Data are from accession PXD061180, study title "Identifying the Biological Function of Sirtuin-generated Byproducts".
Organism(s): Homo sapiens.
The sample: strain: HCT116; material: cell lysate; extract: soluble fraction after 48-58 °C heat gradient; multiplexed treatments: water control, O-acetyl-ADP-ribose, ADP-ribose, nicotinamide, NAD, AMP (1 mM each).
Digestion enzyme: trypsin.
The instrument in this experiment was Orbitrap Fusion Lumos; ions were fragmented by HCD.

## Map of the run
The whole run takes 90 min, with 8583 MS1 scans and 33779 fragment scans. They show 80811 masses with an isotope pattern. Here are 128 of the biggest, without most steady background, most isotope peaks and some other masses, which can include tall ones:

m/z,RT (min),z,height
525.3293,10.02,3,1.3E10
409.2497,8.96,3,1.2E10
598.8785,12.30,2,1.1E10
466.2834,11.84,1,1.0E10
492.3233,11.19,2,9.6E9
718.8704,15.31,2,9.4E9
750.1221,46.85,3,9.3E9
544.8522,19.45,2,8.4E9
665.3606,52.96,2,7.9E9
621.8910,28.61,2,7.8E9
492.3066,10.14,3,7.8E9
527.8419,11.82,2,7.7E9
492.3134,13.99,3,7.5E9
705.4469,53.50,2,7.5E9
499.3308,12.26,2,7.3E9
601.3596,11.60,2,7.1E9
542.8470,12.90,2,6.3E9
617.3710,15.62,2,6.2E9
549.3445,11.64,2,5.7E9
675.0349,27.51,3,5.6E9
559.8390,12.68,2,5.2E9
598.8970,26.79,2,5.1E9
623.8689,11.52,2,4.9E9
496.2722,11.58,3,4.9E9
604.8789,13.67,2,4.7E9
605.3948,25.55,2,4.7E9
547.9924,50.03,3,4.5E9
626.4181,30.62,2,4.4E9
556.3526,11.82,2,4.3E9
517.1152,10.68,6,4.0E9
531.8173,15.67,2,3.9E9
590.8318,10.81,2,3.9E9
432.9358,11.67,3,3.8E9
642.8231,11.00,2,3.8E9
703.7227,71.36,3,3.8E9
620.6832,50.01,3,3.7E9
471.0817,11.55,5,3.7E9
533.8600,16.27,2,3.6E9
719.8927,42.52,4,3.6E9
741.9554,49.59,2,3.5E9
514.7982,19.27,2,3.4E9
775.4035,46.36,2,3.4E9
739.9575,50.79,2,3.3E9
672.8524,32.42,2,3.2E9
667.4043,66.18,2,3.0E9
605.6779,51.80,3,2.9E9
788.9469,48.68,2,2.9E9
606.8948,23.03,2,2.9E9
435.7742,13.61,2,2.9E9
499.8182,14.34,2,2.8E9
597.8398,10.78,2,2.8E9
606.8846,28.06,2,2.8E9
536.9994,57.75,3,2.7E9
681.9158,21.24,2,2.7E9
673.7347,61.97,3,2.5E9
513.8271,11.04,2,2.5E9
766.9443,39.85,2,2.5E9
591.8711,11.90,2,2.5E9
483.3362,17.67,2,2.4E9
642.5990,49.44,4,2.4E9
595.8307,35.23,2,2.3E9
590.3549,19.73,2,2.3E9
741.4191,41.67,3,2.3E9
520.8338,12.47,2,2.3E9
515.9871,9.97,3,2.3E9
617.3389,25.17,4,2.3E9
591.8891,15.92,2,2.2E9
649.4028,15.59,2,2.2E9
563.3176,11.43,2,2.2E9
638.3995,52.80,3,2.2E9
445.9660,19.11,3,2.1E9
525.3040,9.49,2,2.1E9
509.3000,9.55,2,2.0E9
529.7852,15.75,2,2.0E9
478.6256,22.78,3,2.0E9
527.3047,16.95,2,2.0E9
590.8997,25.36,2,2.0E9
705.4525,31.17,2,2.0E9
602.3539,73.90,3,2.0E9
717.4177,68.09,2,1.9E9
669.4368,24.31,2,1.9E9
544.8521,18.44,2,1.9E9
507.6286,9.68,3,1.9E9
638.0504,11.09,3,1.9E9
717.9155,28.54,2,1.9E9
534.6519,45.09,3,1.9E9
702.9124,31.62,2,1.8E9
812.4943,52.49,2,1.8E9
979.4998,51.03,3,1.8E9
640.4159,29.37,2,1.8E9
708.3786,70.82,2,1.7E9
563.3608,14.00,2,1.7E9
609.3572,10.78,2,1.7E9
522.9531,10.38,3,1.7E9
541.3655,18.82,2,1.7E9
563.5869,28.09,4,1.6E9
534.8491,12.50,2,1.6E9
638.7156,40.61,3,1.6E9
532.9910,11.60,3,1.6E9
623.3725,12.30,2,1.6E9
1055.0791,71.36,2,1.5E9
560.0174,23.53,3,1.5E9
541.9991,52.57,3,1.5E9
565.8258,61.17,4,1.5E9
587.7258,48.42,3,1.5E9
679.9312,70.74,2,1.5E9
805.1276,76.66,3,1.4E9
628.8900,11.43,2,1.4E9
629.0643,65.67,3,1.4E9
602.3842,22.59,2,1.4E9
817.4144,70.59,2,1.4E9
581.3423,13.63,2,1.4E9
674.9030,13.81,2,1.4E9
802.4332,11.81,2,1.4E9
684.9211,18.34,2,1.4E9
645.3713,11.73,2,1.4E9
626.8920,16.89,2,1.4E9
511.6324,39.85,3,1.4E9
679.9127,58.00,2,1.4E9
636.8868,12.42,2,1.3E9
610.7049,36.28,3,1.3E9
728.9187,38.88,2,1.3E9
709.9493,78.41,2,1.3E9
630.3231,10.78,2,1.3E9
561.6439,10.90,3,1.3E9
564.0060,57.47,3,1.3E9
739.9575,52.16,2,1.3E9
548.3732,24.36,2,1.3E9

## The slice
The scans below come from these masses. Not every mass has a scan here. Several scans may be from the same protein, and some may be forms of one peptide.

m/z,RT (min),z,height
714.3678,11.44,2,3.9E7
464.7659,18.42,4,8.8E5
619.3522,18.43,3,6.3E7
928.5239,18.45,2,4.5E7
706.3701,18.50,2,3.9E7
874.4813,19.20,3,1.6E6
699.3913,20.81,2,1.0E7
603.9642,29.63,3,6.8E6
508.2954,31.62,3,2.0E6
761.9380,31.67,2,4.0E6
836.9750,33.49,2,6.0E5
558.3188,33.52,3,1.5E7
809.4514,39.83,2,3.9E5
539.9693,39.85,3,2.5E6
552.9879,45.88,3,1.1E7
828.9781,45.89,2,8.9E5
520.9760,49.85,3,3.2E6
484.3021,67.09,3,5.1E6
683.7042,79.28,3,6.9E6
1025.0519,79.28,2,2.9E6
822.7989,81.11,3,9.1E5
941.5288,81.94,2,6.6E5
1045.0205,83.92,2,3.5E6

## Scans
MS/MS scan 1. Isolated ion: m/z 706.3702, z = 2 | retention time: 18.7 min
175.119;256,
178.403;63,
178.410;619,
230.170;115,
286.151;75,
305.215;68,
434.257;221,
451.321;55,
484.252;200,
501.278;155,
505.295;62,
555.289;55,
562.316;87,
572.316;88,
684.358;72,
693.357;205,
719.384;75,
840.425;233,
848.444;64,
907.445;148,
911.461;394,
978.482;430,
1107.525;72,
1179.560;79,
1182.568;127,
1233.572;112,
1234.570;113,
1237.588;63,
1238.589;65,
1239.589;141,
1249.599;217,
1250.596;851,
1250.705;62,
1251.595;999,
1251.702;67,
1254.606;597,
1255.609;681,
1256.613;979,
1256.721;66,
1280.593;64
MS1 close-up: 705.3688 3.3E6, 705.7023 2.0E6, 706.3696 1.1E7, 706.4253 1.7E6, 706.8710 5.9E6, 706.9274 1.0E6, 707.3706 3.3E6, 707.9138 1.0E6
Suggested sequence: (tmtpro)-EAGMFAPTQR, 0.99
Source protein: Choline-phosphate cytidylyltransferase A (PCYT1A, P49585)
Peak annotations: y1 175.119 | y2-NH3 286.151 | tag ion 305.215 | b1 434.257 | y4-NH3 484.252 | y4 501.278 | b2 505.295 | y5-NH3 555.289 | b3 562.316 | y5 572.316 | b4 693.357 | y6 719.384 | b5 840.425 | y8 907.445 | b6 911.461 | y9 978.482

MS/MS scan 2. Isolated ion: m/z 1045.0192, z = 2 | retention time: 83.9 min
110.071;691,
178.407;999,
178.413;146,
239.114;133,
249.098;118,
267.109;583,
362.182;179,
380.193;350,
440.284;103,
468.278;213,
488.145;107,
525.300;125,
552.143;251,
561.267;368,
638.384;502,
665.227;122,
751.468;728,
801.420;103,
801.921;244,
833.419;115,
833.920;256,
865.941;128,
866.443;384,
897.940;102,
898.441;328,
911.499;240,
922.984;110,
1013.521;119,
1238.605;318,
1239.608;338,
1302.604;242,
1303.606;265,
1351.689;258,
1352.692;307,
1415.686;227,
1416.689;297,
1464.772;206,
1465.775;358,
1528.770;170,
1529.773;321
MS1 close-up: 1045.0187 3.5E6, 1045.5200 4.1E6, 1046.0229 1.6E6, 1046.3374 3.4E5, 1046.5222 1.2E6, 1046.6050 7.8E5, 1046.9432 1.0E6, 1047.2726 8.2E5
Suggested sequence: (tmtpro)-YGIIC(cam)M(ox)EDLIHEIY, 0.99
Source protein: Large ribosomal subunit protein uL30 (RPL7, P18124)
Peak annotations: imm. H 110.071 | int IHE-H2O 362.182 | int IHE 380.193 | a1 440.284 | b1 468.278 | b2 525.300 | int C(cam)M(ox)ED 552.143 | y4 561.267 | b3 638.384 | b4 751.468 | b11²⁺ 833.419 | b12²⁺ 897.940 | b5 911.499 | b8-CH4SO 1238.605 | b8-CH4SO isotope 1239.608 | b8 1302.604 | b8 isotope 1303.606 | b9-CH4SO 1351.689 | b9-CH4SO isotope 1352.692 | b9 1415.686 | b9 isotope 1416.689 | b10-CH4SO 1464.772 | b10-CH4SO isotope 1465.775 | b10 1528.770

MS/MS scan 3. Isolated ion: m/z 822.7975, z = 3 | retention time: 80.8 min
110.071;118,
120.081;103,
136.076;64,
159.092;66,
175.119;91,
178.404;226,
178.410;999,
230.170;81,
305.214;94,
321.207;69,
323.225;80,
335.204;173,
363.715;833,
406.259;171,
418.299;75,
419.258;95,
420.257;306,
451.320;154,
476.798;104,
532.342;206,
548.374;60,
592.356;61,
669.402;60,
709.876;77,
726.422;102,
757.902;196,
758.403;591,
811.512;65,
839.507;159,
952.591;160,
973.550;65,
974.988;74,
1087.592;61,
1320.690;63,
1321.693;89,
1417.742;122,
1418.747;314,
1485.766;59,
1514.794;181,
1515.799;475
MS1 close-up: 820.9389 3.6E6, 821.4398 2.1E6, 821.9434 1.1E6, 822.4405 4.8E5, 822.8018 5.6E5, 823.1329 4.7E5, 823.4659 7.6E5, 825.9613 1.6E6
Suggested sequence: (tmtpro)-NIHGLLPPSFNSQEIQVLR, 0.99
Source protein: NADP-dependent malic enzyme (ME1, P48163)
Peak annotations: imm. H 110.071 | imm. F 120.081 | y1 175.119 | tag ion 305.214 | b3²⁺ 335.204 | b4²⁺ 363.715 | b1 419.258 | b5²⁺ 420.257 | b6²⁺ 476.798 | b2 532.342 | b3 669.402 | b4 726.422 | y13²⁺ 757.902 | a5 811.512 | b5 839.507 | b6 952.591 | y11 1320.690 | y11 isotope 1321.693 | y12 1417.742 | y13 1514.794

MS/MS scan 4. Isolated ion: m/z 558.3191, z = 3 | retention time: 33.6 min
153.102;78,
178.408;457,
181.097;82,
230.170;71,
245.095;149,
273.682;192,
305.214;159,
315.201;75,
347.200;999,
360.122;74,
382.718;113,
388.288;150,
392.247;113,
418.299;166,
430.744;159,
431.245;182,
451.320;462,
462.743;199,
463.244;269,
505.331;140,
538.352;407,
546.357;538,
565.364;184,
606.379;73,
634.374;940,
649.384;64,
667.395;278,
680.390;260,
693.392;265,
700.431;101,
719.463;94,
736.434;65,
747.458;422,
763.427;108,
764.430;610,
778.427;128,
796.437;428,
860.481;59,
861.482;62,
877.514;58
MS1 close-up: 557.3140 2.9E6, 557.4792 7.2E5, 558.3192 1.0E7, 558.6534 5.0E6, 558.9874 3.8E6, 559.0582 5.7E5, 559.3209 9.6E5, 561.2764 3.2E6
Suggested sequence: (tmtpro)-LQM(ox)AIEESK(tmtpro), 0.99
Source protein: Epsin-1 (EPN1, Q9Y6I3)
Peak annotations: tag ion 305.214 | b1 418.299 | y1 451.320 | y2 538.352 | b2 546.357 | y3-H2O 649.384 | y3 667.395 | b3 693.392 | b4-CH4SO 700.431 | a4 736.434 | b4 764.430 | y4-H2O 778.427 | y4 796.437 | b5-NH3 860.481 | b5-NH3 isotope 861.482 | b5 877.514

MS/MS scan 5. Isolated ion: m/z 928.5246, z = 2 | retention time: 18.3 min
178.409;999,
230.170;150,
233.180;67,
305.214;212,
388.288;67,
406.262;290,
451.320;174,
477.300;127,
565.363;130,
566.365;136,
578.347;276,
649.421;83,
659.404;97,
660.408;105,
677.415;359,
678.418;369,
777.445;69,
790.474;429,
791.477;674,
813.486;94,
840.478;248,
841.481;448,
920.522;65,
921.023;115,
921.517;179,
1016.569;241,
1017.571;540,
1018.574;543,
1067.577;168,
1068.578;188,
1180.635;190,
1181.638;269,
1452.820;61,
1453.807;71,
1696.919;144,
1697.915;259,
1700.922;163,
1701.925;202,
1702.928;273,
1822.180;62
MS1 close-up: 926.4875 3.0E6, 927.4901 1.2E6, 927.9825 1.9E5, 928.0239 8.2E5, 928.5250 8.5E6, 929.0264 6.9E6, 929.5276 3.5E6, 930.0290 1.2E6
Suggested sequence: (tmtpro)-TATVYPEPQNK(tmtpro), 0.99
Source protein: NADP-dependent malic enzyme (ME1, P48163)
Peak annotations: tag ion 305.214 | b1 406.262 | y1 451.320 | b2 477.300 | y2 565.363 | b3 578.347 | a4 649.421 | b4-H2O 659.404 | b4 677.415 | y4 790.474 | b5 840.478 | y6 1016.569

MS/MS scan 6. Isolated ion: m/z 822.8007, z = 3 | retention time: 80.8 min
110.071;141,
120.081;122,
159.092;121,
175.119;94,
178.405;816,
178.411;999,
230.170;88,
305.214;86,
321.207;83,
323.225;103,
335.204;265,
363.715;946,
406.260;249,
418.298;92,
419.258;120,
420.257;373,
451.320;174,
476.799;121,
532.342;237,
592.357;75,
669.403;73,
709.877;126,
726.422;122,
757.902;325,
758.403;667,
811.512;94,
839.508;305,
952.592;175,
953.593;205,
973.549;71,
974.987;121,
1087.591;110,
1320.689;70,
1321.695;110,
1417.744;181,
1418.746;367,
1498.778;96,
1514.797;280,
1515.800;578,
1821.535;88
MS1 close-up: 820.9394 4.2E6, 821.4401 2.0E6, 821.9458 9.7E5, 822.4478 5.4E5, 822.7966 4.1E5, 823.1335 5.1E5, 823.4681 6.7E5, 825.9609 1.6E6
The same precursor as scan 3 and at about the same time. Shared peaks include that scan's b5²⁺, b6, b6²⁺, y1, y11, y12, y13 and y13²⁺.
Suggested sequence: (tmtpro)-NIHGLLPPSFNSQEIQVLR, 0.99
Source protein: NADP-dependent malic enzyme (ME1, P48163)
Peak annotations: imm. H 110.071 | imm. F 120.081 | y1 175.119 | tag ion 305.214 | b3²⁺ 335.204 | b4²⁺ 363.715 | b1 419.258 | b5²⁺ 420.257 | b6²⁺ 476.799 | b2 532.342 | b3 669.403 | b4 726.422 | y13²⁺ 757.902 | a5 811.512 | b5 839.508 | b6 952.592 | b6 isotope 953.593 | y11 1320.689 | y11 isotope 1321.695 | y12 1417.744 | y13 1514.797

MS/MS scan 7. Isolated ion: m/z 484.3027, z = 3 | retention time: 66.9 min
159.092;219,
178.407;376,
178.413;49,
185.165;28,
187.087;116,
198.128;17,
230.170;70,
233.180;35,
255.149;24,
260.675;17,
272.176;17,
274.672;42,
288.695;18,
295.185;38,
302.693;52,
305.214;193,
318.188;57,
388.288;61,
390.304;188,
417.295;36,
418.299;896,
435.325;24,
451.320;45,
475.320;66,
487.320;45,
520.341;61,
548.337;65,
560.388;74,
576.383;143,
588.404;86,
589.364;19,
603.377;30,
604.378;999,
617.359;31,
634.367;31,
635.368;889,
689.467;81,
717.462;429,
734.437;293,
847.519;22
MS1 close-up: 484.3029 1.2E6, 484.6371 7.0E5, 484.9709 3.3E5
Suggested sequence: (tmtpro)-IWLVDS(-h2o)K(tmtpro), 0.75; alternatively (tmtpro)-IWLVD(-h2o)SK(tmtpro), 0.10
Source protein: NADP-dependent malic enzyme (ME1, P48163)
Peak annotations (first sequence): imm. W 159.092 | y2²⁺ 260.675 | tag ion 305.214 | y3²⁺ 318.188 | a1 390.304 | b1 418.299 | y1 451.320 | y2 520.341 | a2 576.383 | b2 604.378 | y3-H2O 617.359 | y3 635.368 | a3 689.467 | b3 717.462 | y4 734.437 | y5 847.519

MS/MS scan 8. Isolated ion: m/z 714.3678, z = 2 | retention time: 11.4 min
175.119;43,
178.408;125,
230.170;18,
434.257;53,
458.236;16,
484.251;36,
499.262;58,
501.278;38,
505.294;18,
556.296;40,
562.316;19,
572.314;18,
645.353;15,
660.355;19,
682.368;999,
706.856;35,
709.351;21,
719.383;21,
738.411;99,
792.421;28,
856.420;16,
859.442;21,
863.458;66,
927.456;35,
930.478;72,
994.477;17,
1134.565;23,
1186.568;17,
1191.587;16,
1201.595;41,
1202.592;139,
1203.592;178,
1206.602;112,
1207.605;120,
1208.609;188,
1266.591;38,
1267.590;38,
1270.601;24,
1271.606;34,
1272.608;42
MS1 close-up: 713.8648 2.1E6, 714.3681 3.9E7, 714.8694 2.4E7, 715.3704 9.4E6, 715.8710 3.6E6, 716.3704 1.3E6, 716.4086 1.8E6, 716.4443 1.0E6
Relative to scan 1, this peptide measures about 16.00 Da heavier. Shared peaks include that scan's b1, b2, b3, y1, y4, y5 and y6. Moved by the same mass: that scan's b4 to 709.351, b5 to 856.420, b6 to 927.456, y9 to 994.477.
Suggested sequence: (tmtpro)-EAGM(ox)FAPTQR, 0.90
Source protein: Choline-phosphate cytidylyltransferase A (PCYT1A, P49585)
Peak annotations: y1 175.119 | b1 434.257 | y4-NH3 484.251 | y4 501.278 | b2 505.294 | b3 562.316 | y5 572.314 | b4-CH4SO 645.353 | precursor-CH4SO²⁺ 682.368 | b4 709.351 | y6 719.383 | b5-CH4SO 792.421 | b5 856.420 | y8-CH4SO 859.442 | b6-CH4SO 863.458 | b6 927.456 | y9-CH4SO 930.478 | y9 994.477

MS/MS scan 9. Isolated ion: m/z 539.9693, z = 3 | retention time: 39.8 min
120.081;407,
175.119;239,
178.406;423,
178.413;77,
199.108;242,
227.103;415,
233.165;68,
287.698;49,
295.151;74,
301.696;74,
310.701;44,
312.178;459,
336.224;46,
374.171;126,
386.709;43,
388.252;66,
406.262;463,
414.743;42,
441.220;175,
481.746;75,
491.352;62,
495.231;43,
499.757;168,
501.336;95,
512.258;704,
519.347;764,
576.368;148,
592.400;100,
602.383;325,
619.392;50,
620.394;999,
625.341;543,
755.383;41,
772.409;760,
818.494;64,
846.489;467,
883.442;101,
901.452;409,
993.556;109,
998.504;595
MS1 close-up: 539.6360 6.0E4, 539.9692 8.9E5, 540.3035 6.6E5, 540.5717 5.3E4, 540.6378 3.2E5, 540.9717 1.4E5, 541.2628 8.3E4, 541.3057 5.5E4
Suggested sequence: (tmtpro)-TLTPEFLAEHR, 0.99
Source protein: Choline-phosphate cytidylyltransferase A (PCYT1A, P49585)
Peak annotations: imm. F 120.081 | y1 175.119 | int TP 199.108 | int PE 227.103 | y2-NH3 295.151 | y2 312.178 | int PEF 374.171 | y6²⁺ 386.709 | b1 406.262 | y3 441.220 | a2 491.352 | y4-NH3 495.231 | y8²⁺ 499.757 | b2-H2O 501.336 | y4 512.258 | b2 519.347 | a3 592.400 | b3-H2O 602.383 | b3 620.394 | y5 625.341 | y6-NH3 755.383 | y6 772.409 | a5 818.494 | b5 846.489 | y7-H2O 883.442 | y7 901.452 | b6 993.556 | y8 998.504

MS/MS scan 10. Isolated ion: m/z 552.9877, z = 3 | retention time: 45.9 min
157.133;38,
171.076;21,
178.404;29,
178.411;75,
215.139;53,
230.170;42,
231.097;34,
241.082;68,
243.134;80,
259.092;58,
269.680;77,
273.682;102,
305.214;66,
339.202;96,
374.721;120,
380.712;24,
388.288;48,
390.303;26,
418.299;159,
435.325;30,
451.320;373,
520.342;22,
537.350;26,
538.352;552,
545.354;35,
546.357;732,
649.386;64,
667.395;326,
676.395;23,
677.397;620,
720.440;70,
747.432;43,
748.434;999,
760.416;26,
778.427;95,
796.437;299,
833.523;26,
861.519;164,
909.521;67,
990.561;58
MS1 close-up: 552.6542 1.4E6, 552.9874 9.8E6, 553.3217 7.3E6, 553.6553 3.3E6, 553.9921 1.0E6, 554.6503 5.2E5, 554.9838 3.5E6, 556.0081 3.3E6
Compared with scan 4, this peptide measures about 15.99 Da lighter. Recurring here: that scan's b1, b2, y1, y2, y3 and y4. Moved by the same mass: that scan's b3 to 677.397, b4 to 748.434, b5 to 861.519.
Suggested sequence: (tmtpro)-LQMAIEESK(tmtpro), 0.99
Source protein: Epsin-1 (EPN1, Q9Y6I3)
Peak annotations: int IE-CO 215.139 | int EE-CO 231.097 | int EE-H2O 241.082 | int IE 243.134 | int EE 259.092 | y2²⁺ 269.680 | tag ion 305.214 | a1 390.303 | b1 418.299 | y1 451.320 | y2-H2O 520.342 | y2 538.352 | b2 546.357 | y3-H2O 649.386 | y3 667.395 | b3 677.397 | a4 720.440 | b4 748.434 | y4-H2O 778.427 | y4 796.437 | a5 833.523 | b5 861.519 | y5 909.521 | b6 990.561

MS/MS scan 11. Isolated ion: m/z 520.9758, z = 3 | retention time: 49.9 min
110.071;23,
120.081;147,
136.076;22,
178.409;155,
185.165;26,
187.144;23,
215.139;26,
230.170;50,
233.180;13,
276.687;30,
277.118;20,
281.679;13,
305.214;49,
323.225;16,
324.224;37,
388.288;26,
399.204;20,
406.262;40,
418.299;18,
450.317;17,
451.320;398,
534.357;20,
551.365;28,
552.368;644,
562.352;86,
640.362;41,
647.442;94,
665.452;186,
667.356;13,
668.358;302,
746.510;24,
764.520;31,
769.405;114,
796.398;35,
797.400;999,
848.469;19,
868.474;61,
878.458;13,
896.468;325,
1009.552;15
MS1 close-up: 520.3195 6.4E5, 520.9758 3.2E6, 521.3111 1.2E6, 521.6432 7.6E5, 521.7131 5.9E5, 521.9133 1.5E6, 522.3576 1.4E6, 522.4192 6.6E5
Suggested sequence: (tmtpro)-TDFEVLTK(tmtpro), 0.99
Source protein: Dual specificity mitogen-activated protein kinase kinase 7 (MAP2K7, O14733)
Peak annotations: imm. F 120.081 | int LT-CO 187.144 | int LT 215.139 | y2²⁺ 276.687 | int FE 277.118 | tag ion 305.214 | y3-H2O²⁺ 324.224 | b1 406.262 | y1 451.320 | y2-H2O 534.357 | y2 552.368 | a3 640.362 | y3-H2O 647.442 | y3 665.452 | b3 668.358 | y4-H2O 746.510 | y4 764.520 | a4 769.405 | b4 797.400 | a5 868.474 | b5-H2O 878.458 | b5 896.468 | b6 1009.552

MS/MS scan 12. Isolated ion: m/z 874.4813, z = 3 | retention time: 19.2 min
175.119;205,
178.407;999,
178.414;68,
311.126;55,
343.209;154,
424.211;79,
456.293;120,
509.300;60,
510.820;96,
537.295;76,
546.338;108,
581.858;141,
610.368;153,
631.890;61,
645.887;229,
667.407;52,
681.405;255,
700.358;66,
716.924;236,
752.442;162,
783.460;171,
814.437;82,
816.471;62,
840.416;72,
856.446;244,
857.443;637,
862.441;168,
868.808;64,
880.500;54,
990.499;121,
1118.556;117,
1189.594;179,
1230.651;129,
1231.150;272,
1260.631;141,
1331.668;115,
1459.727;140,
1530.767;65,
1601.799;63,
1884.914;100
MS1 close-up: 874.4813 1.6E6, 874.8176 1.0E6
Suggested sequence: (tmtpro)-K(tmtpro)GPEAAGAAAAQQGGYEIPAR, 0.99
Source protein: Kinesin light chain 3 (KLC3, Q6P597)
Peak annotations: y1 175.119 | y3 343.209 | y4 456.293 | b4²⁺ 510.820 | b5²⁺ 546.338 | b6²⁺ 581.858 | b7²⁺ 610.368 | b8²⁺ 645.887 | b9²⁺ 681.405 | b10²⁺ 716.924 | b11²⁺ 752.442 | b12²⁺ 816.471 | y8 862.441 | precursor-NH3³⁺ 868.808 | b13²⁺ 880.500 | y9 990.499 | y10 1118.556 | y11 1189.594 | y12 1260.631 | y13 1331.668 | y15 1459.727 | y16 1530.767 | y17 1601.799 | y20 1884.914

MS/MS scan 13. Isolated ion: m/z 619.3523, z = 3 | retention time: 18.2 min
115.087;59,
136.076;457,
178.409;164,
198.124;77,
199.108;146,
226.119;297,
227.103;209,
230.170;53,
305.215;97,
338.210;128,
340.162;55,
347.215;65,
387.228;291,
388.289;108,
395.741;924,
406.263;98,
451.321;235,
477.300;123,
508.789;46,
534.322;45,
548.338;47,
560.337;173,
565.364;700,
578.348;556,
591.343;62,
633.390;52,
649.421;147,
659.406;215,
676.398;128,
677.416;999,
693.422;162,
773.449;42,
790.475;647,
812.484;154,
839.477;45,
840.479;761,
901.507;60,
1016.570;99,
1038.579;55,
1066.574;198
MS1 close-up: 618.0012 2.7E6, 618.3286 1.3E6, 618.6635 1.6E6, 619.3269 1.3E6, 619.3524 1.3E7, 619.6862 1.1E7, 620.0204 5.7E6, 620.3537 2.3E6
The same neutral mass as scan 5, in a different charge state and at about the same time. Shared peaks include that scan's b2, b3, b4, b5, y1, y2, y4 and y6.
Suggested sequence: (tmtpro)-TATVYPEPQNK(tmtpro), 0.99
Source protein: NADP-dependent malic enzyme (ME1, P48163)
Peak annotations: imm. Y 136.076 | int PQ-CO 198.124 | int PE-CO 199.108 | int PQ 226.119 | int PE 227.103 | tag ion 305.215 | int PQN 340.162 | y3²⁺ 347.215 | y4-NH3²⁺ 387.228 | y4²⁺ 395.741 | b1 406.263 | y1 451.321 | b2 477.300 | y6²⁺ 508.789 | y2-NH3 548.338 | b3-H2O 560.337 | y2 565.364 | b3 578.348 | a4 649.421 | b4-H2O 659.406 | y3-NH3 676.398 | b4 677.416 | y3 693.422 | y4-NH3 773.449 | y4 790.475 | a5 812.484 | b5 840.479 | y5-H2O 901.507 | y6 1016.570 | a7 1038.579 | b7 1066.574

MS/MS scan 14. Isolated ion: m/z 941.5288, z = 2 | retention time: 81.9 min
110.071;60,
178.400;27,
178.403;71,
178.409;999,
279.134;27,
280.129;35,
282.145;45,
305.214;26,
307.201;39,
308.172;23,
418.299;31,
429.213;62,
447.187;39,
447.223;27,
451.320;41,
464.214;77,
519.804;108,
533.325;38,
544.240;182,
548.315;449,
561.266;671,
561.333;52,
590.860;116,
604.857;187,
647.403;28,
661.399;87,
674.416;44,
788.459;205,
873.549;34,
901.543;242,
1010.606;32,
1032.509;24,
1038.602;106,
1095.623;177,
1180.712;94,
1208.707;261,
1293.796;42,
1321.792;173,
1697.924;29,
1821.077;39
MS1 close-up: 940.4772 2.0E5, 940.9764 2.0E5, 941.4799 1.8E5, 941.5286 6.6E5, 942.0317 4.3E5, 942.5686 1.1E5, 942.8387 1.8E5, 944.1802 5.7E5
Suggested sequence: (tmtpro)-QQLNIHGLLPPSFN, 0.99
Source protein: NADP-dependent malic enzyme (ME1, P48163)
Peak annotations: imm. H 110.071 | y2 280.129 | int PPS 282.145 | tag ion 305.214 | int IHG 308.172 | int PPSF 429.213 | y4-NH3 447.187 | y4 464.214 | y5-NH3 544.240 | b7²⁺ 548.315 | y5 561.266 | b2 561.333 | b8²⁺ 604.857 | b9²⁺ 661.399 | b3 674.416 | b4 788.459 | a5 873.549 | b5 901.543 | a6 1010.606 | b6 1038.602 | b7 1095.623 | a8 1180.712 | b8 1208.707 | a9 1293.796 | b9 1321.792

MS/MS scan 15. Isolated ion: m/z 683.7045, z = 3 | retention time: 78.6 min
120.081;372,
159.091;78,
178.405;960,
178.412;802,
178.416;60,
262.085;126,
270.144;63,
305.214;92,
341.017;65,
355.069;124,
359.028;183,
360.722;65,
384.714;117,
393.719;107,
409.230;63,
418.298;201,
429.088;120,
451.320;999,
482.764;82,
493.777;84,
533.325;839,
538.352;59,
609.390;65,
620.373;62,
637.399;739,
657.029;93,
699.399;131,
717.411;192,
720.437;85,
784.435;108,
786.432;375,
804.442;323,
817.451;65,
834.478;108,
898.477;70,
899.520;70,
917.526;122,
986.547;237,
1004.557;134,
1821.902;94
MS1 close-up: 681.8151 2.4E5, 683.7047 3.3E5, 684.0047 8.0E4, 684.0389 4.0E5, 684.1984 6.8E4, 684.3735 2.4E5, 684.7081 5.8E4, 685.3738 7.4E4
Suggested sequence: (tmtpro)-IDPSSLSFNM(ox)WK(tmtpro), 0.99
Source protein: Scavenger receptor class B member 1 (SCARB1, Q8WTV0)
Peak annotations: imm. F 120.081 | imm. W 159.091 | int NM(ox) 262.085 | tag ion 305.214 | b1 418.298 | y1 451.320 | b2 533.325 | y2-NH3 620.373 | y2 637.399 | b4-H2O 699.399 | b4 717.411 | y3-CH4SO 720.437 | y3 784.435 | b5-H2O 786.432 | b5 804.442 | y4-CH4SO 834.478 | y4 898.477 | b6-H2O 899.520 | b6 917.526 | b7-H2O 986.547 | b7 1004.557

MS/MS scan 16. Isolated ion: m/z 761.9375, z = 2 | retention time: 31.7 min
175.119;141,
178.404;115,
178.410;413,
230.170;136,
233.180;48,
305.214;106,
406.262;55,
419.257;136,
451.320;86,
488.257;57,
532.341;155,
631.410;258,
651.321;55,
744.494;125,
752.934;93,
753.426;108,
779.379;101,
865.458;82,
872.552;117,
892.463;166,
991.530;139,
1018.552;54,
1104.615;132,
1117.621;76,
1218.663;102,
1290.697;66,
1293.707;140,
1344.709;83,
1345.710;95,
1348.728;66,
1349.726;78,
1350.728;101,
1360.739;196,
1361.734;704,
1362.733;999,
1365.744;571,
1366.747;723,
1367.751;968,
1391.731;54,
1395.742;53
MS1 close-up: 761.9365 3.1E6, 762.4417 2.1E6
Suggested sequence: (tmtpro)-NLVIQYAGQGR, 0.99
Source protein: Kinesin light chain 3 (KLC3, Q6P597)
Peak annotations: y1 175.119 | tag ion 305.214 | b1 419.257 | y5 488.257 | b2 532.341 | b3 631.410 | y6 651.321 | b4 744.494 | precursor-H2O²⁺ 752.934 | precursor-NH3²⁺ 753.426 | y7 779.379 | b5 872.552 | y8 892.463 | y9 991.530 | y10 1104.615

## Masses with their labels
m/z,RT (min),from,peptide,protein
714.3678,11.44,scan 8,(tmtpro)-EAGM(ox)FAPTQR,PCYT1A
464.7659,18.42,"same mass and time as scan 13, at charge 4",(tmtpro)-TATVYPEPQNK(tmtpro),ME1
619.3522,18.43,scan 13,(tmtpro)-TATVYPEPQNK(tmtpro),ME1
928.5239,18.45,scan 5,(tmtpro)-TATVYPEPQNK(tmtpro),ME1
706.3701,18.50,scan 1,(tmtpro)-EAGMFAPTQR,PCYT1A
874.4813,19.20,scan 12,(tmtpro)-K(tmtpro)GPEAAGAAAAQQGGYEIPAR,KLC3
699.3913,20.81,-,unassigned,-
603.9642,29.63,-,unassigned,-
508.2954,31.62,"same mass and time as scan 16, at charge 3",(tmtpro)-NLVIQYAGQGR,KLC3
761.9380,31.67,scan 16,(tmtpro)-NLVIQYAGQGR,KLC3
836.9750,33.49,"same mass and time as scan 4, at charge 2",(tmtpro)-LQM(ox)AIEESK(tmtpro),EPN1
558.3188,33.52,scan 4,(tmtpro)-LQM(ox)AIEESK(tmtpro),EPN1
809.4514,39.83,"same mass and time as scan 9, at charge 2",(tmtpro)-TLTPEFLAEHR,PCYT1A
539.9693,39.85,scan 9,(tmtpro)-TLTPEFLAEHR,PCYT1A
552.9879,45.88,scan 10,(tmtpro)-LQMAIEESK(tmtpro),EPN1
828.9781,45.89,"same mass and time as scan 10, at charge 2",(tmtpro)-LQMAIEESK(tmtpro),EPN1
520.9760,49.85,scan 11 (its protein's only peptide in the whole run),(tmtpro)-TDFEVLTK(tmtpro),MAP2K7 (rests on one peptide)
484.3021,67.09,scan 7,(tmtpro)-IWLVDS(-h2o)K(tmtpro) (site uncertain),ME1
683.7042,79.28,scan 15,(tmtpro)-IDPSSLSFNM(ox)WK(tmtpro),SCARB1
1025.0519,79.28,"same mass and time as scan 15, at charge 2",(tmtpro)-IDPSSLSFNM(ox)WK(tmtpro),SCARB1
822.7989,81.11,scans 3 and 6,(tmtpro)-NIHGLLPPSFNSQEIQVLR,ME1
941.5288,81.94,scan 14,(tmtpro)-QQLNIHGLLPPSFN,ME1
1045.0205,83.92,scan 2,(tmtpro)-YGIIC(cam)M(ox)EDLIHEIY,RPL7

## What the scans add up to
- Scans 1, 8 and 9: 2 peptides of Choline-phosphate cytidylyltransferase A (PCYT1A, P49585). These scans cover residues 152-162 and 187-196 of its 367 residues.
- Scans 3, 5, 6, 7, 13 and 14: 4 peptides of NADP-dependent malic enzyme (ME1, P48163). These scans cover residues 36-57, 331-337 and 526-536 of its 572 residues.
- Scans 12 and 16: 2 peptides of Kinesin light chain 3 (KLC3, Q6P597). These scans cover residues 186-206 and 212-222 of its 504 residues.